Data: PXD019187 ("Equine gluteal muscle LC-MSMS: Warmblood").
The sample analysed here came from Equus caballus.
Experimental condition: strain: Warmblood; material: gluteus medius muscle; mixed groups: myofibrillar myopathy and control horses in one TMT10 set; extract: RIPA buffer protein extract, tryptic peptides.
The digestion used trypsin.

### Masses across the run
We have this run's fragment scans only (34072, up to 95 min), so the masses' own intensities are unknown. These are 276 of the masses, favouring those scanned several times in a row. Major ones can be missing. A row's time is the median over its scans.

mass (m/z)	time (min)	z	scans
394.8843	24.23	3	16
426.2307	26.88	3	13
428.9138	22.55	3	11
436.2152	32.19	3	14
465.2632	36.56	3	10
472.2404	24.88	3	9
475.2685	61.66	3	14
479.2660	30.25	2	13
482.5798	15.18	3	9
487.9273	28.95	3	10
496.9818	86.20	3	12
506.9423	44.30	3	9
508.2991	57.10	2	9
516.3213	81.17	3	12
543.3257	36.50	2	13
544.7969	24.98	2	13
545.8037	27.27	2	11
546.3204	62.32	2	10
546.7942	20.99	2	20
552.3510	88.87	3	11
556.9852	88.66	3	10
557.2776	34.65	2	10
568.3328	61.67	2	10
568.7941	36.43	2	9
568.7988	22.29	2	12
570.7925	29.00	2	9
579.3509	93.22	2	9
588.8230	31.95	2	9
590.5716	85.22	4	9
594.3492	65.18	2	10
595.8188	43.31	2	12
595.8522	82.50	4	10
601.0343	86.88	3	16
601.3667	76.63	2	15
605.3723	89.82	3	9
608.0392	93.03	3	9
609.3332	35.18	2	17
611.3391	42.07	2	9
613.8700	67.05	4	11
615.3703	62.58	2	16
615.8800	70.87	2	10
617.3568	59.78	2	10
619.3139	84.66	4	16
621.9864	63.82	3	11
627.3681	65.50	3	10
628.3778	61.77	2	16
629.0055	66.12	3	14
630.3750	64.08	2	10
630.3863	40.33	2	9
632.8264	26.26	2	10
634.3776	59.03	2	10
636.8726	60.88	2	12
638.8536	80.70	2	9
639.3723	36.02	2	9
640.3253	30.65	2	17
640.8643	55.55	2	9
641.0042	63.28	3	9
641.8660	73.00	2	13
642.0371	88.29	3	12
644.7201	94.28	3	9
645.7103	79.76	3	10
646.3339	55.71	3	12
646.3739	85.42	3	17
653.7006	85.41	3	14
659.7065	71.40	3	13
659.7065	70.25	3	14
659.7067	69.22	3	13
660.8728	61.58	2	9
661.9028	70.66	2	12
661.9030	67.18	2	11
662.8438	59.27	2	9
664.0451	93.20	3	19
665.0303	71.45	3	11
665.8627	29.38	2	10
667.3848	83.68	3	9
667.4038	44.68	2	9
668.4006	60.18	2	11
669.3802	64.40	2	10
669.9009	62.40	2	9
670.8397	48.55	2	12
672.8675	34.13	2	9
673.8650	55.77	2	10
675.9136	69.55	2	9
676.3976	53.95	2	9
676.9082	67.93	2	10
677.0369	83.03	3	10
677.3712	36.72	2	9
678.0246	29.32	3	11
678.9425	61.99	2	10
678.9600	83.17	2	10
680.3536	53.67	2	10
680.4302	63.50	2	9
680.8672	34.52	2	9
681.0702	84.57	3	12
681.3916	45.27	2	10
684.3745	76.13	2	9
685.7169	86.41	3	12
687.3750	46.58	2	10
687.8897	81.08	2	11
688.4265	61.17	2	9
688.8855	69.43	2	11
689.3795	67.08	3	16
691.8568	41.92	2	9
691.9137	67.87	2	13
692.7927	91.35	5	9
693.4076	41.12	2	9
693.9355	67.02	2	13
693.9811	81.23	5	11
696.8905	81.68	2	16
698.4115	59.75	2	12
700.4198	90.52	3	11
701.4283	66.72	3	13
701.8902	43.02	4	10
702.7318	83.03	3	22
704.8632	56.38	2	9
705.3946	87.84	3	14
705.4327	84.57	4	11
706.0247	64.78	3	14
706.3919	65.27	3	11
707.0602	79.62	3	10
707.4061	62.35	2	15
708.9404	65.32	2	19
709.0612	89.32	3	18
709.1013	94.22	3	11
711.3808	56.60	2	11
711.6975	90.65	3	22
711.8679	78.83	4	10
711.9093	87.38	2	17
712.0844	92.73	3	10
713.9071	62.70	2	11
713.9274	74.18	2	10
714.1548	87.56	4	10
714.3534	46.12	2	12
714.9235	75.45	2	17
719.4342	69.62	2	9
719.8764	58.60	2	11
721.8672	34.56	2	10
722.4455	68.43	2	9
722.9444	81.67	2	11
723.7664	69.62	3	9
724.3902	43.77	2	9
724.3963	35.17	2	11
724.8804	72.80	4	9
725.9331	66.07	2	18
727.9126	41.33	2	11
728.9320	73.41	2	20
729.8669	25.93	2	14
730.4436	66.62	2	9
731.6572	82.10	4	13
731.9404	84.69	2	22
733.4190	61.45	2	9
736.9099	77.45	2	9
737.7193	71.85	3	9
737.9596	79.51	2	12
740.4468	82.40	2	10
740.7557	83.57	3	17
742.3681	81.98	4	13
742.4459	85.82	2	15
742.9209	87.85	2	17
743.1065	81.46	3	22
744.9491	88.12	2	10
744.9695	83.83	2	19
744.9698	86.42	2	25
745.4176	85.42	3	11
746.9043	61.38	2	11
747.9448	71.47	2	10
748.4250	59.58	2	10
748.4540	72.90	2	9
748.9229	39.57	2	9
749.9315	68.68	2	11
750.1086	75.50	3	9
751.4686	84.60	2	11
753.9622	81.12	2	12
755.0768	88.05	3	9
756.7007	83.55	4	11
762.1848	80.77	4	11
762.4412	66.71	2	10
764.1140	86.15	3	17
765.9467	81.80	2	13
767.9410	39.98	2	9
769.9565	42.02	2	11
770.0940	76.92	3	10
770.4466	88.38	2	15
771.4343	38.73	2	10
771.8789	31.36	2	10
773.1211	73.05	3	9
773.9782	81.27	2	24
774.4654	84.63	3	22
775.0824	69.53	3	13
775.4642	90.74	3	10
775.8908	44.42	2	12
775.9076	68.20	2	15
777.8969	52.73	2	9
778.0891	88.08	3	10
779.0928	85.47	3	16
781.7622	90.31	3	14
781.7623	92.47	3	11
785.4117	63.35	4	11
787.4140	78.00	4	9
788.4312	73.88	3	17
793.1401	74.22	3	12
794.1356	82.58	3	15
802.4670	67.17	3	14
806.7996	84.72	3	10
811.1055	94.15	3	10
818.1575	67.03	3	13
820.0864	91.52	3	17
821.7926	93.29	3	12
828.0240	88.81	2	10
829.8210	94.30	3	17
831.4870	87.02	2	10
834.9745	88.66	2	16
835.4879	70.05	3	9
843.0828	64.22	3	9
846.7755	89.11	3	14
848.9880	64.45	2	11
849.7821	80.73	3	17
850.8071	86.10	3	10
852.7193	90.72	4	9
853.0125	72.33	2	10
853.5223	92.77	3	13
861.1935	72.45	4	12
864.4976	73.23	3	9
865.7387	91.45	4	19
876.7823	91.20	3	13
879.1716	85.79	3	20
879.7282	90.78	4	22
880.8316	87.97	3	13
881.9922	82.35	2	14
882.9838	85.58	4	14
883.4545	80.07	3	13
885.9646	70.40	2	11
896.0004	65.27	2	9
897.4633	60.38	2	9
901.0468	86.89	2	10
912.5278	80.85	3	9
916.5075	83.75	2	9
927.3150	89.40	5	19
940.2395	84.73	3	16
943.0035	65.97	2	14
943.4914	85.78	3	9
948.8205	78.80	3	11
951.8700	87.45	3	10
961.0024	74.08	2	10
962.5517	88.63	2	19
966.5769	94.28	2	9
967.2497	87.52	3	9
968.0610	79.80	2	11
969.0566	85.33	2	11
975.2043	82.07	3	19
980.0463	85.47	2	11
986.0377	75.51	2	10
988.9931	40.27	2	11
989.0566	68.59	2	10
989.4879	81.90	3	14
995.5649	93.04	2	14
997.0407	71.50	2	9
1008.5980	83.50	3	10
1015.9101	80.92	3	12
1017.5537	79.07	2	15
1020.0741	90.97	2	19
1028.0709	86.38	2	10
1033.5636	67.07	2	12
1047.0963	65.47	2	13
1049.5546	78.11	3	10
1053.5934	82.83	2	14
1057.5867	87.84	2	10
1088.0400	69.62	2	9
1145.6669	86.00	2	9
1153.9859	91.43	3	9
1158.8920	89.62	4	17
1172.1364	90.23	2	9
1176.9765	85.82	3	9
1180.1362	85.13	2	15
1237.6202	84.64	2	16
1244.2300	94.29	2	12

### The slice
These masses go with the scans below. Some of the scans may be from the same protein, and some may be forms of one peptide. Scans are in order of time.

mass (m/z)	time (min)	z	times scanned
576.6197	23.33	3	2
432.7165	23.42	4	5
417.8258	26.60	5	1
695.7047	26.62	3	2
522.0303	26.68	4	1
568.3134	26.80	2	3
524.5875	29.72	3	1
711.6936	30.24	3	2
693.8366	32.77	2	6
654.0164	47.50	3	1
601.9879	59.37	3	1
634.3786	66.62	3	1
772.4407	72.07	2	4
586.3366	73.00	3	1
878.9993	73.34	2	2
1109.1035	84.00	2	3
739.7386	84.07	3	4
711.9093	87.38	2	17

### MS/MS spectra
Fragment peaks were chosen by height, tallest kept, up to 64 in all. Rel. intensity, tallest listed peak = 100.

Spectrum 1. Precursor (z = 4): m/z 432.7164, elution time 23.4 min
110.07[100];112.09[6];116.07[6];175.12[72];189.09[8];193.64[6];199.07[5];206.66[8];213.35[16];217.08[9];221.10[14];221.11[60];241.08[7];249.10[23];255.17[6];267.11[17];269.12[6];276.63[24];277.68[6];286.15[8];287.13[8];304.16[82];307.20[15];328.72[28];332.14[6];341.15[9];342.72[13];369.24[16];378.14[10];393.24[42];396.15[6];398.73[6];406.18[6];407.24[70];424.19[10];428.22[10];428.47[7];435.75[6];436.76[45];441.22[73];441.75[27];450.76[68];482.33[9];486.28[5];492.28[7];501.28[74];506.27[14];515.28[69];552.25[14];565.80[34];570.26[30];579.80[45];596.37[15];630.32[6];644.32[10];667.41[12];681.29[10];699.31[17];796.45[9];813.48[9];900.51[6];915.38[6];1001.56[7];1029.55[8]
Top hit: (tmt)-RLNAESEEEHER - high, 99%
Source protein: Myomesin 2 (MYOM2, F7AS17)
Assigned peaks: Imm-H 110.07; Imm-R-NH3 112.09; y1 175.12; ES-CO internal 189.09; b1++ 193.64; ES-H2O internal 199.07; ES internal 217.08; y3++ 221.11; EH-H2O internal 249.10; EH internal 267.11; y4-H2O++ 276.63; y2-H2O 286.15; y2-NH3 287.13; y2 304.16; b3++ 307.20; y5-H2O++ 341.15; b4++ 342.72; EEH-H2O internal 378.14; EEH internal 396.15; b5-NH3++ 398.73; b5++ 407.24; y3-NH3 424.19; precursor-H2O++++ 428.22; precursor-NH3++++ 428.47; y3 441.22; b6-H2O++ 441.75; b6++ 450.76; b2-NH3 482.33; b7-H2O++ 506.27; b7++ 515.28; y4-H2O 552.25; y4 570.26; b8++ 579.80; b3-NH3 596.37; b9++ 644.32; b4-NH3 667.41; y5-H2O 681.29; y5 699.31; b5-NH3 796.45; b5 813.48; b6 900.51; y7 915.38; a7 1001.56; b7 1029.55

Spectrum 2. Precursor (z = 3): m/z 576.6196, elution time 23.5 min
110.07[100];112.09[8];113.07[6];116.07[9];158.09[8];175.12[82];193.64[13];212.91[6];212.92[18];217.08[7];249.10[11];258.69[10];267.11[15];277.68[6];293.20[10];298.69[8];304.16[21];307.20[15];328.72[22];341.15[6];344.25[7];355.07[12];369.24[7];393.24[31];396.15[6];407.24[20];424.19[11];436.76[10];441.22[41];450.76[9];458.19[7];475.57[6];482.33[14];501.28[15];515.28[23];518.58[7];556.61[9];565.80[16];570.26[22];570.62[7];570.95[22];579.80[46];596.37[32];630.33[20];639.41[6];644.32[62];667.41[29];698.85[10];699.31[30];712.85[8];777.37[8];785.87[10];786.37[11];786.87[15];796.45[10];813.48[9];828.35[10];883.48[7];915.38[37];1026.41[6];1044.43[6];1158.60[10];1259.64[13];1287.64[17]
Same neutral mass as scan 1, in a different charge state and at about the same time. Shared peaks include that scan's b8++, b9++, y1, y2, y3, y4, y5 and y7.
Top hit: (tmt)-RLNAESEEEHER - high, 99%
Source protein: Myomesin 2 (MYOM2, F7AS17)
Assigned peaks: Imm-H 110.07; Imm-R-NH3 112.09; y1-NH3 158.09; y1 175.12; b1++ 193.64; ES internal 217.08; EH-H2O internal 249.10; EH internal 267.11; b3-NH3++ 298.69; y2 304.16; b3++ 307.20; y5-H2O++ 341.15; EEH internal 396.15; b5++ 407.24; y3-NH3 424.19; y3 441.22; b6++ 450.76; y7++ 458.19; b2-NH3 482.33; b7++ 515.28; y4 570.26; precursor-H2O+++ 570.62; precursor-NH3+++ 570.95; b8++ 579.80; b3-NH3 596.37; b9++ 644.32; b4-NH3 667.41; y5 699.31; b10++ 712.85; b11++ 777.37; b5-NH3 796.45; b5 813.48; y6 828.35; b6-NH3 883.48; y7 915.38; y8-H2O 1026.41; y8 1044.43; b8 1158.60; a9 1259.64; b9 1287.64

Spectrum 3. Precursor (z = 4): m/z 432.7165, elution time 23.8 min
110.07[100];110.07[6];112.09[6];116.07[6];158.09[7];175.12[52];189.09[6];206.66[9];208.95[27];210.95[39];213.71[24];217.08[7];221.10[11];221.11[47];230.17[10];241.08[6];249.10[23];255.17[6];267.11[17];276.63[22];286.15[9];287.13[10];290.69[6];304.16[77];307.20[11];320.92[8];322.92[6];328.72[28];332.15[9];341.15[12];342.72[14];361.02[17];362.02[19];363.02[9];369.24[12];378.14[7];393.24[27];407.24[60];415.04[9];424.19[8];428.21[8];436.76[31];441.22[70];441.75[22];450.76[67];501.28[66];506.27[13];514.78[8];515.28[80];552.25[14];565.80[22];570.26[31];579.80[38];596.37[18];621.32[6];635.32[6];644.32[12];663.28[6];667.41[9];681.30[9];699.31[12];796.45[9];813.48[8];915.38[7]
Same neutral mass as scan 2, in a different charge state and at about the same time. Shared peaks include scan 2's b8++, b9++, y1, y2, y3, y4, y5 and y7.
Top hit: (tmt)-RLNAESEEEHER - high, 99%
Source protein: Myomesin 2 (MYOM2, F7AS17)
Assigned peaks: Imm-H 110.07; Imm-R-NH3 112.09; y1-NH3 158.09; y1 175.12; ES-CO internal 189.09; ES internal 217.08; y3++ 221.11; whole tag 230.17; EH-H2O internal 249.10; EH internal 267.11; y4-H2O++ 276.63; y2-H2O 286.15; y2-NH3 287.13; y2 304.16; b3++ 307.20; y5-H2O++ 341.15; b4++ 342.72; b5++ 407.24; y3-NH3 424.19; precursor-H2O++++ 428.21; y3 441.22; b6-H2O++ 441.75; b6++ 450.76; b7-H2O++ 506.27; b7++ 515.28; y4-H2O 552.25; y4 570.26; b8++ 579.80; b3-NH3 596.37; b9-H2O++ 635.32; b9++ 644.32; y11-NH3++ 663.28; b4-NH3 667.41; y5-H2O 681.30; y5 699.31; b5-NH3 796.45; b5 813.48; y7 915.38

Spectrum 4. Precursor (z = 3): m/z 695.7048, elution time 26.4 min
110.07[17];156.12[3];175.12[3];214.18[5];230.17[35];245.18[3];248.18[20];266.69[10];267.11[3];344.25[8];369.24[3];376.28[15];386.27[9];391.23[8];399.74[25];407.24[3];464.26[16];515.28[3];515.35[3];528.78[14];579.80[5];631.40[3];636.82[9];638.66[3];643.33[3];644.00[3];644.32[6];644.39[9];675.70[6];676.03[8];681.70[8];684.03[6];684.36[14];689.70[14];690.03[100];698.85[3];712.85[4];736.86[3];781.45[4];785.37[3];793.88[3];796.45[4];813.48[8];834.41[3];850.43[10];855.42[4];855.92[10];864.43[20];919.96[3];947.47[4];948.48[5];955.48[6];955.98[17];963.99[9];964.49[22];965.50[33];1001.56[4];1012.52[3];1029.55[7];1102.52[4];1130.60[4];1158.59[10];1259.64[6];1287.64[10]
Compared with scan 2, this peptide measures about 357.26 Da heavier. Recurring here: that scan's b5, b5++, b7++, b8, b8++, b9, b9++ and b10++. Moved by the same mass, divided by the ion's charge: that scan's y7++ to 636.82 (y8++ here).
Top hit: (tmt)-RLNAESEEEHERK(tmt) - high, 99%
Source protein: Myomesin 2 (MYOM2, F7AS17)
Assigned peaks: Imm-H 110.07; whole tag 230.17; y2++ 266.69; EH internal 267.11; y1 376.28; b1 386.27; y4-NH3++ 391.23; y4++ 399.74; b5++ 407.24; y5++ 464.26; b7++ 515.28; y2-NH3 515.35; y6++ 528.78; b8++ 579.80; y8++ 636.82; b9++ 644.32; y3-NH3 644.39; precursor-H2O+++ 689.70; precursor-NH3+++ 690.03; b10++ 712.85; y10++ 736.86; y4-NH3 781.45; y11-NH3++ 785.37; y11++ 793.88; b5-NH3 796.45; b5 813.48; y12++ 850.43; b12++ 855.42; a7 1001.56; b7-NH3 1012.52; b7 1029.55; a8 1130.60; b8 1158.59; a9 1259.64; b9 1287.64

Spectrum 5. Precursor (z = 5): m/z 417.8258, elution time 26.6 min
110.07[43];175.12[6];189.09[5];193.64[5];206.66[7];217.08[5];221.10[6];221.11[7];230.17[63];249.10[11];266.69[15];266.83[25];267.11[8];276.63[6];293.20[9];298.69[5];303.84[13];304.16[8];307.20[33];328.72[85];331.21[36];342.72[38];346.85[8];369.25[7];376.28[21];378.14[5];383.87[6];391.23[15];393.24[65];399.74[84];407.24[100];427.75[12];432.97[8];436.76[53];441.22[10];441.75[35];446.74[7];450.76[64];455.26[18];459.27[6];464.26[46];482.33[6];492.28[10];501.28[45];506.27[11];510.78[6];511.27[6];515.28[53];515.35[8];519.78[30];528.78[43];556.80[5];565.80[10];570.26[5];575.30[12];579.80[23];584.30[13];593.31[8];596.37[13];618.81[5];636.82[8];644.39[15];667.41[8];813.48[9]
The same neutral mass as scan 4, at another charge and at about the same time. Shared peaks include scan 4's b7++, b8++, y1, y2++, y4++, y5++, y6++ and y8++.
Top hit: (tmt)-RLNAESEEEHERK(tmt) - high, 99%
Source protein: Myomesin 2 (MYOM2, F7AS17)
Assigned peaks: Imm-H 110.07; ES-CO internal 189.09; b1++ 193.64; ES internal 217.08; whole tag 230.17; EH-H2O internal 249.10; y2++ 266.69; y4+++ 266.83; EH internal 267.11; b3-NH3++ 298.69; b3++ 307.20; y3++ 331.21; b4++ 342.72; y1 376.28; y4-NH3++ 391.23; y4++ 399.74; b5++ 407.24; b6-H2O++ 441.75; b6++ 450.76; y5-H2O++ 455.26; y5++ 464.26; b2-NH3 482.33; b7-H2O++ 506.27; b7++ 515.28; y2-NH3 515.35; y6-H2O++ 519.78; y6++ 528.78; b8++ 579.80; y7-H2O++ 584.30; y7++ 593.31; b3-NH3 596.37; y8++ 636.82; y3-NH3 644.39; b4-NH3 667.41; b5 813.48

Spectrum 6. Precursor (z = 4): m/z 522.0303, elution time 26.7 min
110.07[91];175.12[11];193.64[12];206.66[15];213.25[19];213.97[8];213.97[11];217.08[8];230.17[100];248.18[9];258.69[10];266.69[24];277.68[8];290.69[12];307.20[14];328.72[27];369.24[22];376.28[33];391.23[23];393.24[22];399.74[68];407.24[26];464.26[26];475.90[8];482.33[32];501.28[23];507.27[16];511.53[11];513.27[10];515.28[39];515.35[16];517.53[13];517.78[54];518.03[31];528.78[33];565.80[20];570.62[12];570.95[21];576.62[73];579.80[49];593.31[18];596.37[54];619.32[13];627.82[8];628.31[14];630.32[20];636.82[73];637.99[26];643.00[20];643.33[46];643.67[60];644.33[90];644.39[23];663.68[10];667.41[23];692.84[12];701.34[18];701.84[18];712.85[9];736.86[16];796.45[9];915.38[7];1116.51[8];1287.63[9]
Same neutral mass as scan 4, in a different charge state and at about the same time. Recurring here: that scan's b10++, y1, y2++, y4++, y5++, y6++, y8++ and y10++.
Top hit: (tmt)-RLNAESEEEHERK(tmt) - high, 99%
Source protein: Myomesin 2 (MYOM2, F7AS17)
Assigned peaks: Imm-H 110.07; b1++ 193.64; ES internal 217.08; whole tag 230.17; y2++ 266.69; b3++ 307.20; y1 376.28; y4-NH3++ 391.23; y4++ 399.74; b5++ 407.24; y5++ 464.26; b2-NH3 482.33; b7++ 515.28; y2-NH3 515.35; precursor-H2O++++ 517.53; precursor-NH3++++ 517.78; precursor-NH3++++ M+1 518.03; y6++ 528.78; b12+++ 570.62; b12+++ M+1 570.95; b8++ 579.80; y7++ 593.31; b3-NH3 596.37; y8-H2O++ 627.82; y8-NH3++ 628.31; y8++ 636.82; y3-NH3 644.39; b4-NH3 667.41; y9++ 701.34; y9++ M+1 701.84; b10++ 712.85; y10++ 736.86; b5-NH3 796.45; b9 1287.63

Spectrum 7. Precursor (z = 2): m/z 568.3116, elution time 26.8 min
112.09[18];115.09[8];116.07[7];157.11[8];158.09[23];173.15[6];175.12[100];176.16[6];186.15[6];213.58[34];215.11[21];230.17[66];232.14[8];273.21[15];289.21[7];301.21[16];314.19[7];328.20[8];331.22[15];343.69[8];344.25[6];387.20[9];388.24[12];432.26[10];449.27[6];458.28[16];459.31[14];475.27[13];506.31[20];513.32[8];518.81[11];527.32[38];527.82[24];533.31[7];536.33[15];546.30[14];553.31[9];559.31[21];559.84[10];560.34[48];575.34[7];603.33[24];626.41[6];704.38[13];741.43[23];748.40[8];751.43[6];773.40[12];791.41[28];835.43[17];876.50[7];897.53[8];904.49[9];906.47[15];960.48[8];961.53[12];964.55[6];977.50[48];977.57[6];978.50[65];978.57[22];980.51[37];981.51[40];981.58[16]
Top hit: (tmt)-ASSQTSLGR - high, 99%
Source protein: Myomesin 2 (MYOM2, F7AS17)
Assigned peaks: Imm-R-NH3 112.09; y1-H2O 157.11; y1-NH3 158.09; y1 175.12; y2-NH3 215.11; whole tag 230.17; y2 232.14; a1 273.21; b1 301.21; y3-NH3 328.20; b2 388.24; y4 432.26; b3 475.27; y5 533.31; precursor-H2O++ 559.31; a4 575.34; b4 603.33; b5 704.38; y7 748.40; b6-H2O 773.40; b6 791.41; y8 835.43; a7 876.50; b7 904.49

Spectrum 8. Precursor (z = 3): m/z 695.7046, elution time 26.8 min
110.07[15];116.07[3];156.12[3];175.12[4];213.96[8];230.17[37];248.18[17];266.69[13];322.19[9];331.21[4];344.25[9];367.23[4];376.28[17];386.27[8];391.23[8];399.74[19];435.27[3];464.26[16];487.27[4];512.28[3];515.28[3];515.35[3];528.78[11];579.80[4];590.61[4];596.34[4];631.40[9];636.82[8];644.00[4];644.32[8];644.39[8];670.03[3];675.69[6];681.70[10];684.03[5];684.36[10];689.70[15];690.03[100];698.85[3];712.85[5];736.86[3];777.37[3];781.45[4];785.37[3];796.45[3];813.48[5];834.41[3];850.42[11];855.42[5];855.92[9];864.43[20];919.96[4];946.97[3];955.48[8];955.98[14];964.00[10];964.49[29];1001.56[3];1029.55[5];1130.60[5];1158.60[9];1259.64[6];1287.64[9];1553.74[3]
Same neutral mass as scan 6, at another charge and at about the same time. Shared peaks include that scan's b10++, y1, y2++, y4++, y5++, y6++, y8++ and y10++.
Top hit: (tmt)-RLNAESEEEHERK(tmt) - high, 99%
Source protein: Myomesin 2 (MYOM2, F7AS17)
Assigned peaks: Imm-H 110.07; whole tag 230.17; y2++ 266.69; y3++ 331.21; y1 376.28; b1 386.27; y4-NH3++ 391.23; y4++ 399.74; y5++ 464.26; b7++ 515.28; y2-NH3 515.35; y6++ 528.78; b8++ 579.80; y8++ 636.82; b9++ 644.32; y3-NH3 644.39; precursor-H2O+++ 689.70; precursor-NH3+++ 690.03; b10++ 712.85; y10++ 736.86; b11++ 777.37; y4-NH3 781.45; y11-NH3++ 785.37; b5-NH3 796.45; b5 813.48; y12++ 850.42; b12++ 855.42; b12++ M+1 855.92; a7 1001.56; b7 1029.55; a8 1130.60; b8 1158.60; a9 1259.64; b9 1287.64; b11 1553.74

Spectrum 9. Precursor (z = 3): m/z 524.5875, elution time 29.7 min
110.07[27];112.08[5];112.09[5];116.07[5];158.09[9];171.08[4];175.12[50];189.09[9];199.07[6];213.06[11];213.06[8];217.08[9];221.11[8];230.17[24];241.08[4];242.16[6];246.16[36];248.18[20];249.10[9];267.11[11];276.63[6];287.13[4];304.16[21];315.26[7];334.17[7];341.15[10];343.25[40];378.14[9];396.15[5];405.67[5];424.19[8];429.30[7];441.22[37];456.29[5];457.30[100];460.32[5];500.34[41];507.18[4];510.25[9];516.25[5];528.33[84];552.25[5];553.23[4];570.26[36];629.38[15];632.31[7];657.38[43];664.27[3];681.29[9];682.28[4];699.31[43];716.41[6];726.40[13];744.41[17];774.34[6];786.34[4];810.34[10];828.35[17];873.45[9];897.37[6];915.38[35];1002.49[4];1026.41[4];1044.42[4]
Relative to scan 1, this peptide measures about 156.10 Da lighter. The peaks in common include that scan's y1, y2, y3, y3++, y4, y5 and y7. Shifted by that mass: that scan's b5 to 657.38 (b4 here), b6 to 744.41 (b5 here), b7 to 873.45 (b6 here).
Top hit: (tmt)-LNAESEEEHER - high, 99%
Source protein: Myomesin 2 (MYOM2, F7AS17)
Assigned peaks: Imm-H 110.07; Imm-R-NH3 112.09; y1-NH3 158.09; y1 175.12; ES-CO internal 189.09; ES-H2O internal 199.07; ES internal 217.08; y3++ 221.11; whole tag 230.17; EH-H2O internal 249.10; EH internal 267.11; y4-H2O++ 276.63; y2-NH3 287.13; y2 304.16; a1 315.26; y5-H2O++ 341.15; b1 343.25; EEH-H2O internal 378.14; EEH internal 396.15; y6-H2O++ 405.67; y3-NH3 424.19; a2 429.30; y3 441.22; b2 457.30; a3 500.34; b3 528.33; y4-H2O 552.25; y4-NH3 553.23; y4 570.26; a4 629.38; b4 657.38; y5-H2O 681.29; y5-NH3 682.28; y5 699.31; a5 716.41; b5-H2O 726.40; b5 744.41; y6-H2O 810.34; y6 828.35; b6 873.45; y7-H2O 897.37; y7 915.38; b7 1002.49; y8-H2O 1026.41; y8 1044.42

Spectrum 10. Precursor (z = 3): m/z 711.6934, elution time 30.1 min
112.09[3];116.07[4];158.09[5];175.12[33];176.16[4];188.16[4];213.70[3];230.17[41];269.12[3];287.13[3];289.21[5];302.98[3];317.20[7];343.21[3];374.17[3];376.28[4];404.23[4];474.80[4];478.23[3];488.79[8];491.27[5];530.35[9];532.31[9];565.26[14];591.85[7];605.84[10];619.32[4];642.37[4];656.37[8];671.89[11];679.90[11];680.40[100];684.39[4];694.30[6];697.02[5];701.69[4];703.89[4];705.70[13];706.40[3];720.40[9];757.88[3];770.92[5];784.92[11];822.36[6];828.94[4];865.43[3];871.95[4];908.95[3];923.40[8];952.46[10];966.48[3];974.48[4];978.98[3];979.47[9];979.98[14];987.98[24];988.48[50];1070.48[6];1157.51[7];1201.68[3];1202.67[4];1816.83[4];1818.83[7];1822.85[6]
Top hit: (tmt)-SSSQK(tmt)SFTQESSSER - high, 99%
Source protein: Myomesin 2 (MYOM2, F7AS17)
Assigned peaks: Imm-R-NH3 112.09; y1-NH3 158.09; y1 175.12; whole tag 230.17; y2-NH3 287.13; a1 289.21; b1 317.20; y3-NH3 374.17; b2 404.23; y4 478.23; b5++ 488.79; b3 491.27; b6++ 532.31; y5 565.26; b7++ 605.84; b4 619.32; b8++ 656.37; y6 694.30; precursor-H2O+++ 705.70; b9++ 720.40; y11++ 757.88; b10++ 784.92; y7 822.36; y13++ 865.43; b12++ 871.95; y14++ 908.95; y8 923.40; y9 1070.48; y10 1157.51

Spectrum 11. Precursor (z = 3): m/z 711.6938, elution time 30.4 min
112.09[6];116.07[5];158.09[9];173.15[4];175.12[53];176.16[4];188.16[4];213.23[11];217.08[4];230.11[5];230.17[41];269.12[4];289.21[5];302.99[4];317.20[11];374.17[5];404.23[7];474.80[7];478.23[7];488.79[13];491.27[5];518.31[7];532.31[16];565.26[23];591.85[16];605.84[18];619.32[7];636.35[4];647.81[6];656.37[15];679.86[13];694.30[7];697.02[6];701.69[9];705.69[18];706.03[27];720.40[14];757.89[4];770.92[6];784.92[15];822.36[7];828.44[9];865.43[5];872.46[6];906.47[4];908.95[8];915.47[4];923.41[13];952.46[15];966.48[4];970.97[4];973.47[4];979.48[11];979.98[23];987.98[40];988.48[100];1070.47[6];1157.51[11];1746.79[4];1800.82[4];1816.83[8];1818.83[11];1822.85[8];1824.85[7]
Same precursor as scan 10 and at about the same time. Recurring here: scan 10's y6, y7, y8, y9, y10, y11++, y13++ and y14++.
Top hit: (tmt)-SSSQK(tmt)SFTQESSSER - high, 99%
Source protein: Myomesin 2 (MYOM2, F7AS17)
Assigned peaks: Imm-R-NH3 112.09; y1-NH3 158.09; y1 175.12; ES internal 217.08; TQ internal 230.11; whole tag 230.17; a1 289.21; b1 317.20; y3-NH3 374.17; b2 404.23; y4 478.23; b5++ 488.79; b3 491.27; b6++ 532.31; y5 565.26; b7++ 605.84; b4 619.32; b8++ 656.37; y6 694.30; precursor-H2O+++ 705.69; precursor-NH3+++ 706.03; b9++ 720.40; y11++ 757.89; b10++ 784.92; y7 822.36; b11++ 828.44; y13++ 865.43; b13-H2O++ 906.47; y14++ 908.95; b13++ 915.47; y8 923.41; y9 1070.47; y10 1157.51

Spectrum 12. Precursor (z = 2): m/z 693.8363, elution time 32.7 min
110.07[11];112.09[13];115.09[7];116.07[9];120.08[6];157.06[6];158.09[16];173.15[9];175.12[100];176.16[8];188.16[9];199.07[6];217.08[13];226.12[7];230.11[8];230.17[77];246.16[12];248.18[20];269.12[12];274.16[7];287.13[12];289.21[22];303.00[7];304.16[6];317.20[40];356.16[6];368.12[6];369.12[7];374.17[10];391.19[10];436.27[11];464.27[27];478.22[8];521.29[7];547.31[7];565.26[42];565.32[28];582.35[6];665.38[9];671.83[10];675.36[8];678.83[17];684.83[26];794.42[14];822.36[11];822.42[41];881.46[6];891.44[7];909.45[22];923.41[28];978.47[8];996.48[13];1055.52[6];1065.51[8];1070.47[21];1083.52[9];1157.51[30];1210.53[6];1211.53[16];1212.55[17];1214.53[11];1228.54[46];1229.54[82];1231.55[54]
Against scan 10, the neutral mass is about 746.40 Da lighter. Recurring here: scan 10's b1, y1, y4, y5, y7, y8 and y9.
Top hit: (tmt)-SFTQESSSER - high, 99%
Source protein: Myomesin 2 (MYOM2, F7AS17)
Assigned peaks: Imm-R-NH3 112.09; Imm-F 120.08; y1-NH3 158.09; y1 175.12; ES-H2O internal 199.07; ES internal 217.08; TQ internal 230.11; whole tag 230.17; y2-NH3 287.13; a1 289.21; y2 304.16; b1 317.20; y3-NH3 374.17; y3 391.19; a2 436.27; b2 464.27; y4 478.22; b3-H2O 547.31; y5 565.26; b3 565.32; b4-H2O 675.36; precursor-H2O++ 684.83; a5 794.42; y7 822.36; b5 822.42; a6 881.46; b6-H2O 891.44; b6 909.45; y8 923.41; b7-H2O 978.47; b7 996.48; a8 1055.52; b8-H2O 1065.51; y9 1070.47; b8 1083.52; b9 1212.55

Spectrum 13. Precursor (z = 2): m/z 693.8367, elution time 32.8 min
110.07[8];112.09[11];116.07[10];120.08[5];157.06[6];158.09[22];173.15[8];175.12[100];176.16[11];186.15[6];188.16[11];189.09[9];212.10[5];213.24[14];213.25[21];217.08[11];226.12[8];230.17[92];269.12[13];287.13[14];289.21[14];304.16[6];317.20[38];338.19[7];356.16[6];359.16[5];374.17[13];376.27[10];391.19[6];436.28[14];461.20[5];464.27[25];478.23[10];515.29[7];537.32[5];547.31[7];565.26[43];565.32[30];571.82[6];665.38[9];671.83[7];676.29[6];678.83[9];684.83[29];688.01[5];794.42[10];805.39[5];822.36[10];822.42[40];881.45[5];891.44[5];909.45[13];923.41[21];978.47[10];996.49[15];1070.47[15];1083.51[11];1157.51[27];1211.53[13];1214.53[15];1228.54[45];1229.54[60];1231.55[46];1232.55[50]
Same precursor as scan 12 and at about the same time. Shared peaks include that scan's y1, y2, y3, y4, y5, y7, y8 and y9.
Top hit: (tmt)-SFTQESSSER - high, 99%
Source protein: Myomesin 2 (MYOM2, F7AS17)
Assigned peaks: Imm-R-NH3 112.09; Imm-F 120.08; y1-NH3 158.09; y1 175.12; ES-CO internal 189.09; ES internal 217.08; whole tag 230.17; y2-NH3 287.13; a1 289.21; y2 304.16; b1 317.20; TQE internal 359.16; y3-NH3 374.17; y3 391.19; a2 436.28; y4-NH3 461.20; b2 464.27; y4 478.23; a3 537.32; b3-H2O 547.31; y5 565.26; b3 565.32; y6-H2O 676.29; precursor-H2O++ 684.83; a5 794.42; b5-NH3 805.39; y7 822.36; b5 822.42; b6-H2O 891.44; b6 909.45; y8 923.41; b7-H2O 978.47; b7 996.49; y9 1070.47; b8 1083.51

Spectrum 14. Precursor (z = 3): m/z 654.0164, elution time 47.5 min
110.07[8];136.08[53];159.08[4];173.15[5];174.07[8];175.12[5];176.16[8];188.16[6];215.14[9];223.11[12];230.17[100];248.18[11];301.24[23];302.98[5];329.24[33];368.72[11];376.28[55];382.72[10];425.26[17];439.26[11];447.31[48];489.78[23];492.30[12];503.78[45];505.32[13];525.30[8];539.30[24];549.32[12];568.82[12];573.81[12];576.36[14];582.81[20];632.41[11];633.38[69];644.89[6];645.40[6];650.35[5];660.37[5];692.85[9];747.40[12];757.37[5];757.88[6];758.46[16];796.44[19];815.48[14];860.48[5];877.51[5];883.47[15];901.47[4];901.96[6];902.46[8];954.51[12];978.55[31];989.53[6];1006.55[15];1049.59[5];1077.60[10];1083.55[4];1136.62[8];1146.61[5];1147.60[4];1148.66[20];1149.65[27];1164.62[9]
Top hit: (tmt)-RYQSLEASYGEAK(tmt) - high, 99%
Source protein: Myomesin 2 (MYOM2, F7AS17)
Assigned peaks: Imm-Y 136.08; AS internal 159.08; whole tag 230.17; y1 376.28; b4++ 382.72; b5++ 439.26; y2 447.31; b6++ 503.78; b7++ 539.30; b8-H2O++ 573.81; y3 576.36; b8++ 582.81; y4 633.38; b3-NH3 660.37; b10++ 692.85; b4-NH3 747.40; b11++ 757.37; b11++ M+1 757.88; y5 796.44; b5-NH3 860.48; b5 877.51; y6 883.47; y7 954.51; b6-NH3 989.53; b6 1006.55; y8 1083.55; a8 1136.62; b8-H2O 1146.61; b8-NH3 1147.60; b8 1164.62
Apparently also in the isolation window: (tmt)-VYGPGVEK(tmt) [z=2] - b2 492.30; y2 505.32; b3 549.32; y5 758.46; y6 815.48; y7 978.55

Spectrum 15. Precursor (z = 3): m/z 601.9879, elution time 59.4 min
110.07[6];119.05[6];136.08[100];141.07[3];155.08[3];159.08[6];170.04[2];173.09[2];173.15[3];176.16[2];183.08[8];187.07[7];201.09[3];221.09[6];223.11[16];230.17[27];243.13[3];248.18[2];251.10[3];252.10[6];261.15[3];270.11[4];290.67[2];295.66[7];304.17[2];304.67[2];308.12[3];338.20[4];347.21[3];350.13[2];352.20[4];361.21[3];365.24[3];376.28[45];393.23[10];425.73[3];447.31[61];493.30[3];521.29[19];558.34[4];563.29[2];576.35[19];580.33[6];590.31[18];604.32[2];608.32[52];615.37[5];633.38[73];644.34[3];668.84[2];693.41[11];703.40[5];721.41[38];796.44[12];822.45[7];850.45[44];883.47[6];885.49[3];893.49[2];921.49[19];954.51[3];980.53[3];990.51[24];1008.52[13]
Compared with scan 14, this peptide measures about 156.09 Da lighter. Recurring here: scan 14's y1, y2, y3, y4, y5, y6 and y7. Moved by the same mass: scan 14's b6 to 850.45 (b5 here), b8 to 1008.52 (b7 here).
Top hit: (tmt)-YQSLEASYGEAK(tmt) - high, 99%
Source protein: Myomesin 2 (MYOM2, F7AS17)
Assigned peaks: Imm-Y 136.08; AS-H2O internal 141.07; AS internal 159.08; EA-CO internal 173.09; EA-H2O internal 183.08; GE internal 187.07; EA internal 201.09; YG internal 221.09; SY-CO internal 223.11; whole tag 230.17; LE internal 243.13; SY internal 251.10; SYG internal 308.12; YGE internal 350.13; a1 365.24; y1 376.28; b1 393.23; y2 447.31; a2 493.30; b2 521.29; y3-H2O 558.34; y3 576.35; a3 580.33; b3-H2O 590.31; b3 608.32; y4-H2O 615.37; y4 633.38; a4 693.41; b4-H2O 703.40; b4 721.41; y5 796.44; a5 822.45; b5 850.45; y6 883.47; a6 893.49; b6 921.49; y7 954.51; a7 980.53; b7-H2O 990.51; b7 1008.52

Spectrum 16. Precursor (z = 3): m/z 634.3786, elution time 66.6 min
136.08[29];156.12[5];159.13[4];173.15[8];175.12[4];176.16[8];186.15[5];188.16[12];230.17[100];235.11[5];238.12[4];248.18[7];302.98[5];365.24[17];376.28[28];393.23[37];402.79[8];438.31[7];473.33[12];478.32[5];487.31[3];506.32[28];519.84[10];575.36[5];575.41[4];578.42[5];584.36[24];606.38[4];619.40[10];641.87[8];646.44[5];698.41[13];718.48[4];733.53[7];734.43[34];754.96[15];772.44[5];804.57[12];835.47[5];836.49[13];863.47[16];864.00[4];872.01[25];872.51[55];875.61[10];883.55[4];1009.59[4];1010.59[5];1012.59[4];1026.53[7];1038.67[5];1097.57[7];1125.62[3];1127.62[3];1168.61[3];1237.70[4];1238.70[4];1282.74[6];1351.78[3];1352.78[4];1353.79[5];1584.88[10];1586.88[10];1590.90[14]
Top hit: (tmt)-YLLDEYAAK(tmt)K(tmt) - high, 99%
Source protein: Myomesin 2 (MYOM2, F7AS17)
Assigned peaks: Imm-Y 136.08; whole tag 230.17; YA internal 235.11; a1 365.24; y1 376.28; b1 393.23; y3++ 402.79; y4++ 438.31; a2 478.32; b2 506.32; y5++ 519.84; y6-H2O++ 575.36; y6++ 584.36; b3 619.40; y7++ 641.87; y8++ 698.41; y2 733.53; b4 734.43; y9++ 754.96; y3 804.57; a5 835.47; b5 863.47; y4 875.61; b6 1026.53; y5 1038.67; b7 1097.57; b8 1168.61; y7 1282.74

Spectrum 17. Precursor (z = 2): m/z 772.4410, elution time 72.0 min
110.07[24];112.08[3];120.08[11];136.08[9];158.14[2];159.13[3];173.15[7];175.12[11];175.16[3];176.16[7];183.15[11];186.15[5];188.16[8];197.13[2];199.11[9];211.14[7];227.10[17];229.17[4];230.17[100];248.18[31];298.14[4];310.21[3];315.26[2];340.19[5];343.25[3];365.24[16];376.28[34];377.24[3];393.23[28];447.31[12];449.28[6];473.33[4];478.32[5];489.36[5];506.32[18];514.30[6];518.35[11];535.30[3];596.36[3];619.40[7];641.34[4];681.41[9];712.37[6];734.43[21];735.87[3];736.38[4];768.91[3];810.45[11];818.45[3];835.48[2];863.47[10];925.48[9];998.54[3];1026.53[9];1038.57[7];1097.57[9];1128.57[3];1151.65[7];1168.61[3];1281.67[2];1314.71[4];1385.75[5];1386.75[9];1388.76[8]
Against scan 16, this peptide measures about 357.25 Da lighter. Shared peaks include that scan's b2, b3, b4, b5, b6, b7, b8 and y1. Shifted by that mass: that scan's y3 to 447.31 (y2 here), y4 to 518.35 (y3 here), y5 to 681.41 (y4 here), y7 to 925.48 (y6 here).
Top hit: (tmt)-YLLDEYAAK(tmt) - high, 99%
Source protein: Myomesin 2 (MYOM2, F7AS17)
Assigned peaks: Imm-Y 136.08; whole tag 230.17; a1 365.24; y1 376.28; b1 393.23; y2 447.31; a2 478.32; b2 506.32; y3 518.35; b3 619.40; y4 681.41; b4 734.43; y5 810.45; a5 835.48; b5 863.47; y6 925.48; a6 998.54; b6 1026.53; y7 1038.57; b7 1097.57; y8 1151.65; b8 1168.61

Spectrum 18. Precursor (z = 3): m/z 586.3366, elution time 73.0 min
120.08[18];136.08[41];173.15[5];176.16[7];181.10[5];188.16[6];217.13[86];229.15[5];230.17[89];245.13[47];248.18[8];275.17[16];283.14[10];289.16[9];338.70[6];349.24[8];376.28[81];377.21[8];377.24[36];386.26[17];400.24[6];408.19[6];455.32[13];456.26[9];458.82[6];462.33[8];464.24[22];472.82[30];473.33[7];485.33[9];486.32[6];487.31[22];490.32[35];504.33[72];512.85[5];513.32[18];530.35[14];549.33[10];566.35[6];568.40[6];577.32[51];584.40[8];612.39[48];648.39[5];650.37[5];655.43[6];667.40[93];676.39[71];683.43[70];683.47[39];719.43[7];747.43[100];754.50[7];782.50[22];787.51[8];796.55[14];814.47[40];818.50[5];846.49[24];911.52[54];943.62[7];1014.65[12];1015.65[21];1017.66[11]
Top hit: (tmt)-M(ox)SLVAVPFYQK(tmt) - high, 99%
Source protein: Myomesin 2 (MYOM2, F7AS17)
Assigned peaks: Imm-F 120.08; Imm-Y 136.08; PF-CO internal 217.13; whole tag 230.17; PF internal 245.13; y1 376.28; b1 377.21; b2-CH4SO 400.24; PFY internal 408.19; y5++ 456.26; b2 464.24; y2-H2O 486.32; y2-NH3 487.31; y2 504.33; b3-CH4SO 513.32; a3 549.33; b3 577.32; b4-CH4SO 612.39; a4 648.39; y3-NH3 650.37; y3 667.40; b4 676.39; b5-CH4SO 683.43; a5 719.43; b5 747.43; b6-CH4SO 782.50; y4 814.47; a6 818.50; b6 846.49; y5 911.52

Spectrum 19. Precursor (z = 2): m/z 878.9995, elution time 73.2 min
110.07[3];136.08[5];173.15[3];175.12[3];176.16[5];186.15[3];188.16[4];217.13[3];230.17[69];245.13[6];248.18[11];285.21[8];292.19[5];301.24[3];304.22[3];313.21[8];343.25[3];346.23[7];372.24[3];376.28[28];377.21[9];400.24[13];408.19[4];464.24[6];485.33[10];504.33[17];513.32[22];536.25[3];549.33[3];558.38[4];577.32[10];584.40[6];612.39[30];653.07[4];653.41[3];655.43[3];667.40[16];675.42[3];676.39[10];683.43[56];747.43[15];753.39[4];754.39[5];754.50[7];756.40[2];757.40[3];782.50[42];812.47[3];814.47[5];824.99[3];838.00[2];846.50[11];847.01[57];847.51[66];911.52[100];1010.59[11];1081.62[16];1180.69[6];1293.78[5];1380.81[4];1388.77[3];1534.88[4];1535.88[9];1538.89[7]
Same neutral mass as scan 18, at another charge and at about the same time. The peaks in common include that scan's b4, b5, b6, y1, y2, y3, y4 and y5.
Top hit: (tmt)-M(ox)SLVAVPFYQK(tmt) - high, 99%
Source protein: Myomesin 2 (MYOM2, F7AS17)
Assigned peaks: Imm-Y 136.08; whole tag 230.17; y1 376.28; b1 377.21; b2-CH4SO 400.24; PFY internal 408.19; b2 464.24; y2 504.33; b3-CH4SO 513.32; PFYQ internal 536.25; a3 549.33; b3 577.32; b4-CH4SO 612.39; y3 667.40; b4 676.39; b5-CH4SO 683.43; b5 747.43; b6-CH4SO 782.50; y4 814.47; b6 846.50; precursor-CH4SO++ 847.01; precursor-CH4SO++ M+1 847.51; y5 911.52; y6 1010.59; y7 1081.62; y8 1180.69; y9 1293.78; y10 1380.81

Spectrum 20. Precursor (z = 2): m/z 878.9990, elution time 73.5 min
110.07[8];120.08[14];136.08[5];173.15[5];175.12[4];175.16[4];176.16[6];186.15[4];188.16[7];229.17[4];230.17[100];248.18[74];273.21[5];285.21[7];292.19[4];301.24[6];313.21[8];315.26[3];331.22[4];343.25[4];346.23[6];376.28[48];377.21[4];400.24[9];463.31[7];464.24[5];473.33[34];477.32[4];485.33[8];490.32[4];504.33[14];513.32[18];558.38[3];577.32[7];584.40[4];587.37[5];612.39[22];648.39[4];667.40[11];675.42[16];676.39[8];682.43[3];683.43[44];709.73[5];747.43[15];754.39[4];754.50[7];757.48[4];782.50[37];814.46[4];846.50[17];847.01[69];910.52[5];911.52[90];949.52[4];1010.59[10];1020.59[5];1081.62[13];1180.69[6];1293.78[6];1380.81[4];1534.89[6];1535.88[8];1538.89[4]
The same precursor as scan 19 and at about the same time. The peaks in common include scan 19's y3, y4, y5, y6, y7, y8, y9 and y10.
Top hit: (tmt)-M(ox)SLVAVPFYQK(tmt) - high, 99%
Source protein: Myomesin 2 (MYOM2, F7AS17)
Assigned peaks: Imm-F 120.08; Imm-Y 136.08; whole tag 230.17; y1 376.28; b1 377.21; b2-CH4SO 400.24; b2 464.24; y2 504.33; b3-CH4SO 513.32; b3 577.32; b4-CH4SO 612.39; y3 667.40; b4 676.39; b5-CH4SO 683.43; b5 747.43; b6-CH4SO 782.50; y4 814.46; b6 846.50; precursor-CH4SO++ 847.01; y5 911.52; y6 1010.59; y7 1081.62; y8 1180.69; y9 1293.78; y10 1380.81

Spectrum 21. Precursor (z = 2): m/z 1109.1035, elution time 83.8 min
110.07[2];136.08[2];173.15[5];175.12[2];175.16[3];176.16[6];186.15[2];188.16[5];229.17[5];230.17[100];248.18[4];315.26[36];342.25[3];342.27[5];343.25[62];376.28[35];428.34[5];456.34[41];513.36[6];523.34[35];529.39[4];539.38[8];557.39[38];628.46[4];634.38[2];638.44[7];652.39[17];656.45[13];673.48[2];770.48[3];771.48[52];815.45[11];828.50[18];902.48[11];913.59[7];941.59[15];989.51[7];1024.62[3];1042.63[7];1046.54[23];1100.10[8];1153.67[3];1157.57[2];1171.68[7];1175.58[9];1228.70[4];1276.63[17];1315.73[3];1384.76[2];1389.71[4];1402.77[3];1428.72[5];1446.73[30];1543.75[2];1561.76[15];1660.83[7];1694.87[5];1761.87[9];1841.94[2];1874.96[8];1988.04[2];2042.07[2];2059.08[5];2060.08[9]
Top hit: (tmt)-ILTVDGLTEGSSYEFK(tmt) - high, 99%
Source protein: a variant or close relative of Myomesin 2 (MYOM2, F7AS17)
Assigned peaks: Imm-Y 136.08; whole tag 230.17; a1 315.26; b1 343.25; y1 376.28; a2 428.34; b2 456.34; y2 523.34; a3 529.39; b3-H2O 539.38; b3 557.39; a4 628.46; y3-H2O 634.38; b4-H2O 638.44; y3 652.39; b4 656.45; b5 771.48; y4 815.45; b6 828.50; y5 902.48; a7 913.59; b7 941.59; y6 989.51; b8-H2O 1024.62; b8 1042.63; y7 1046.54; precursor-H2O++ 1100.10; b9-H2O 1153.67; y8-H2O 1157.57; b9 1171.68; y8 1175.58; b10 1228.70; y9 1276.63; b11 1315.73; b12-H2O 1384.76; y10 1389.71; b12 1402.77; y11-H2O 1428.72; y11 1446.73; y12-H2O 1543.75; y12 1561.76; y13 1660.83; b14 1694.87; y14 1761.87; b15 1841.94; y15 1874.96

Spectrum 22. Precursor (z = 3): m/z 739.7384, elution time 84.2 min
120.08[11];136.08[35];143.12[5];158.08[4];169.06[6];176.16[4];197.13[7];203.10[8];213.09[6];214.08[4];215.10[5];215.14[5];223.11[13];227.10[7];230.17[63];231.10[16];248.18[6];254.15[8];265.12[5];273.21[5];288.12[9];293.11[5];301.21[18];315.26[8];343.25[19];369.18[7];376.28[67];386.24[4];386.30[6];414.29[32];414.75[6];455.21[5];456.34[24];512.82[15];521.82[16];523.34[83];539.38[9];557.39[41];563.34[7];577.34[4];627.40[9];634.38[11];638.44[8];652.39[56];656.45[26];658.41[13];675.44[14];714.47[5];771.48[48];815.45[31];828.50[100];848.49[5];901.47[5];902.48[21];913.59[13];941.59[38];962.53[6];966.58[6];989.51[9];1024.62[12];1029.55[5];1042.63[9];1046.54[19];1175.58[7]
The same neutral mass as scan 21, in a different charge state and at about the same time. The peaks in common include scan 21's y1, y2, y3, y4, y5, y6, y7 and y8.
Top hit: (tmt)-ILTVDGLTEGSSYEFK(tmt) - high, 99%
Source protein: a variant or close relative of Myomesin 2 (MYOM2, F7AS17)
Assigned peaks: Imm-F 120.08; Imm-Y 136.08; LT-H2O internal 197.13; TE-CO internal 203.10; TE-H2O internal 213.09; VD internal 215.10; LT internal 215.14; whole tag 230.17; TE internal 231.10; YE-CO internal 265.12; TEG internal 288.12; YE internal 293.11; a1 315.26; b1 343.25; y1 376.28; b2 456.34; y2 523.34; b3-H2O 539.38; b3 557.39; y3-H2O 634.38; b4-H2O 638.44; y3 652.39; b4 656.45; b5 771.48; y4 815.45; b6 828.50; y5 902.48; a7 913.59; b7 941.59; y6 989.51; b8-H2O 1024.62; b8 1042.63; y7 1046.54; y8 1175.58

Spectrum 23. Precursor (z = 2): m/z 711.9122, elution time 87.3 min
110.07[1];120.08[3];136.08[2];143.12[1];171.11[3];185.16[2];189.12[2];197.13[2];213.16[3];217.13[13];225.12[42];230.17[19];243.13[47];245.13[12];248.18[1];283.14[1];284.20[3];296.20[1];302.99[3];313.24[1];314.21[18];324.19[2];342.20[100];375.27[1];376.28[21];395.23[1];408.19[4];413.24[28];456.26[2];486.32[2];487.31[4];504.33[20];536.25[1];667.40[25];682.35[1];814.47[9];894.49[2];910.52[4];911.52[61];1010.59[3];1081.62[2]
Relative to scan 20, this peptide measures about 334.17 Da lighter. Recurring here: that scan's y1, y2, y3, y4, y5, y6 and y7.
Top hit: (ac)-SLVAVPFYQK(tmt) - high, 99%
Source protein: Myomesin 2 (MYOM2, F7AS17)
Assigned peaks: Imm-F 120.08; Imm-Y 136.08; VA-CO internal 143.12; VA internal 171.11; LV-CO internal 185.16; VP internal 197.13; LV internal 213.16; PF-CO internal 217.13; b2-H2O 225.12; whole tag 230.17; b2 243.13; PF internal 245.13; LVA internal 284.20; a3 314.21; b3-H2O 324.19; b3 342.20; y1 376.28; b4-H2O 395.23; PFY internal 408.19; b4 413.24; y5++ 456.26; y2-H2O 486.32; y2-NH3 487.31; y2 504.33; PFYQ internal 536.25; y3 667.40; y4 814.47; y5-NH3 894.49; y5 911.52; y6 1010.59; y7 1081.62

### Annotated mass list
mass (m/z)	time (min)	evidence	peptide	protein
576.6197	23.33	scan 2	(tmt)-RLNAESEEEHER	MYOM2
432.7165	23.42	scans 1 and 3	(tmt)-RLNAESEEEHER	MYOM2
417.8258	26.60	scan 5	(tmt)-RLNAESEEEHERK(tmt)	MYOM2
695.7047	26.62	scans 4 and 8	(tmt)-RLNAESEEEHERK(tmt)	MYOM2
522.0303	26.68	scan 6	(tmt)-RLNAESEEEHERK(tmt)	MYOM2
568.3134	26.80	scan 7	(tmt)-ASSQTSLGR	MYOM2
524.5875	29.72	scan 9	(tmt)-LNAESEEEHER	MYOM2
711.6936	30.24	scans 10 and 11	(tmt)-SSSQK(tmt)SFTQESSSER	MYOM2
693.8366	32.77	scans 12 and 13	(tmt)-SFTQESSSER	MYOM2
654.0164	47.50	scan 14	(tmt)-RYQSLEASYGEAK(tmt)	MYOM2
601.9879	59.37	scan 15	(tmt)-YQSLEASYGEAK(tmt)	MYOM2
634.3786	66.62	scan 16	(tmt)-YLLDEYAAK(tmt)K(tmt)	MYOM2
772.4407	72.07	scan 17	(tmt)-YLLDEYAAK(tmt)	MYOM2
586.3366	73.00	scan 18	(tmt)-M(ox)SLVAVPFYQK(tmt)	MYOM2
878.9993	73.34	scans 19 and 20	(tmt)-M(ox)SLVAVPFYQK(tmt)	MYOM2
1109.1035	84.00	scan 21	(tmt)-ILTVDGLTEGSSYEFK(tmt)	a variant or close relative of MYOM2
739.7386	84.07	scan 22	(tmt)-ILTVDGLTEGSSYEFK(tmt)	a variant or close relative of MYOM2
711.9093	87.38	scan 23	(ac)-SLVAVPFYQK(tmt)	MYOM2

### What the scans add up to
- Scans 1, 2, 3, 4, 5, 6, 7, 8, 9, 10, 11, 12, 13, 14, 15, 16, 17, 18, 19, 20, 21, 22 and 23: 13 peptides of Myomesin 2 (MYOM2, F7AS17) or of its close relatives.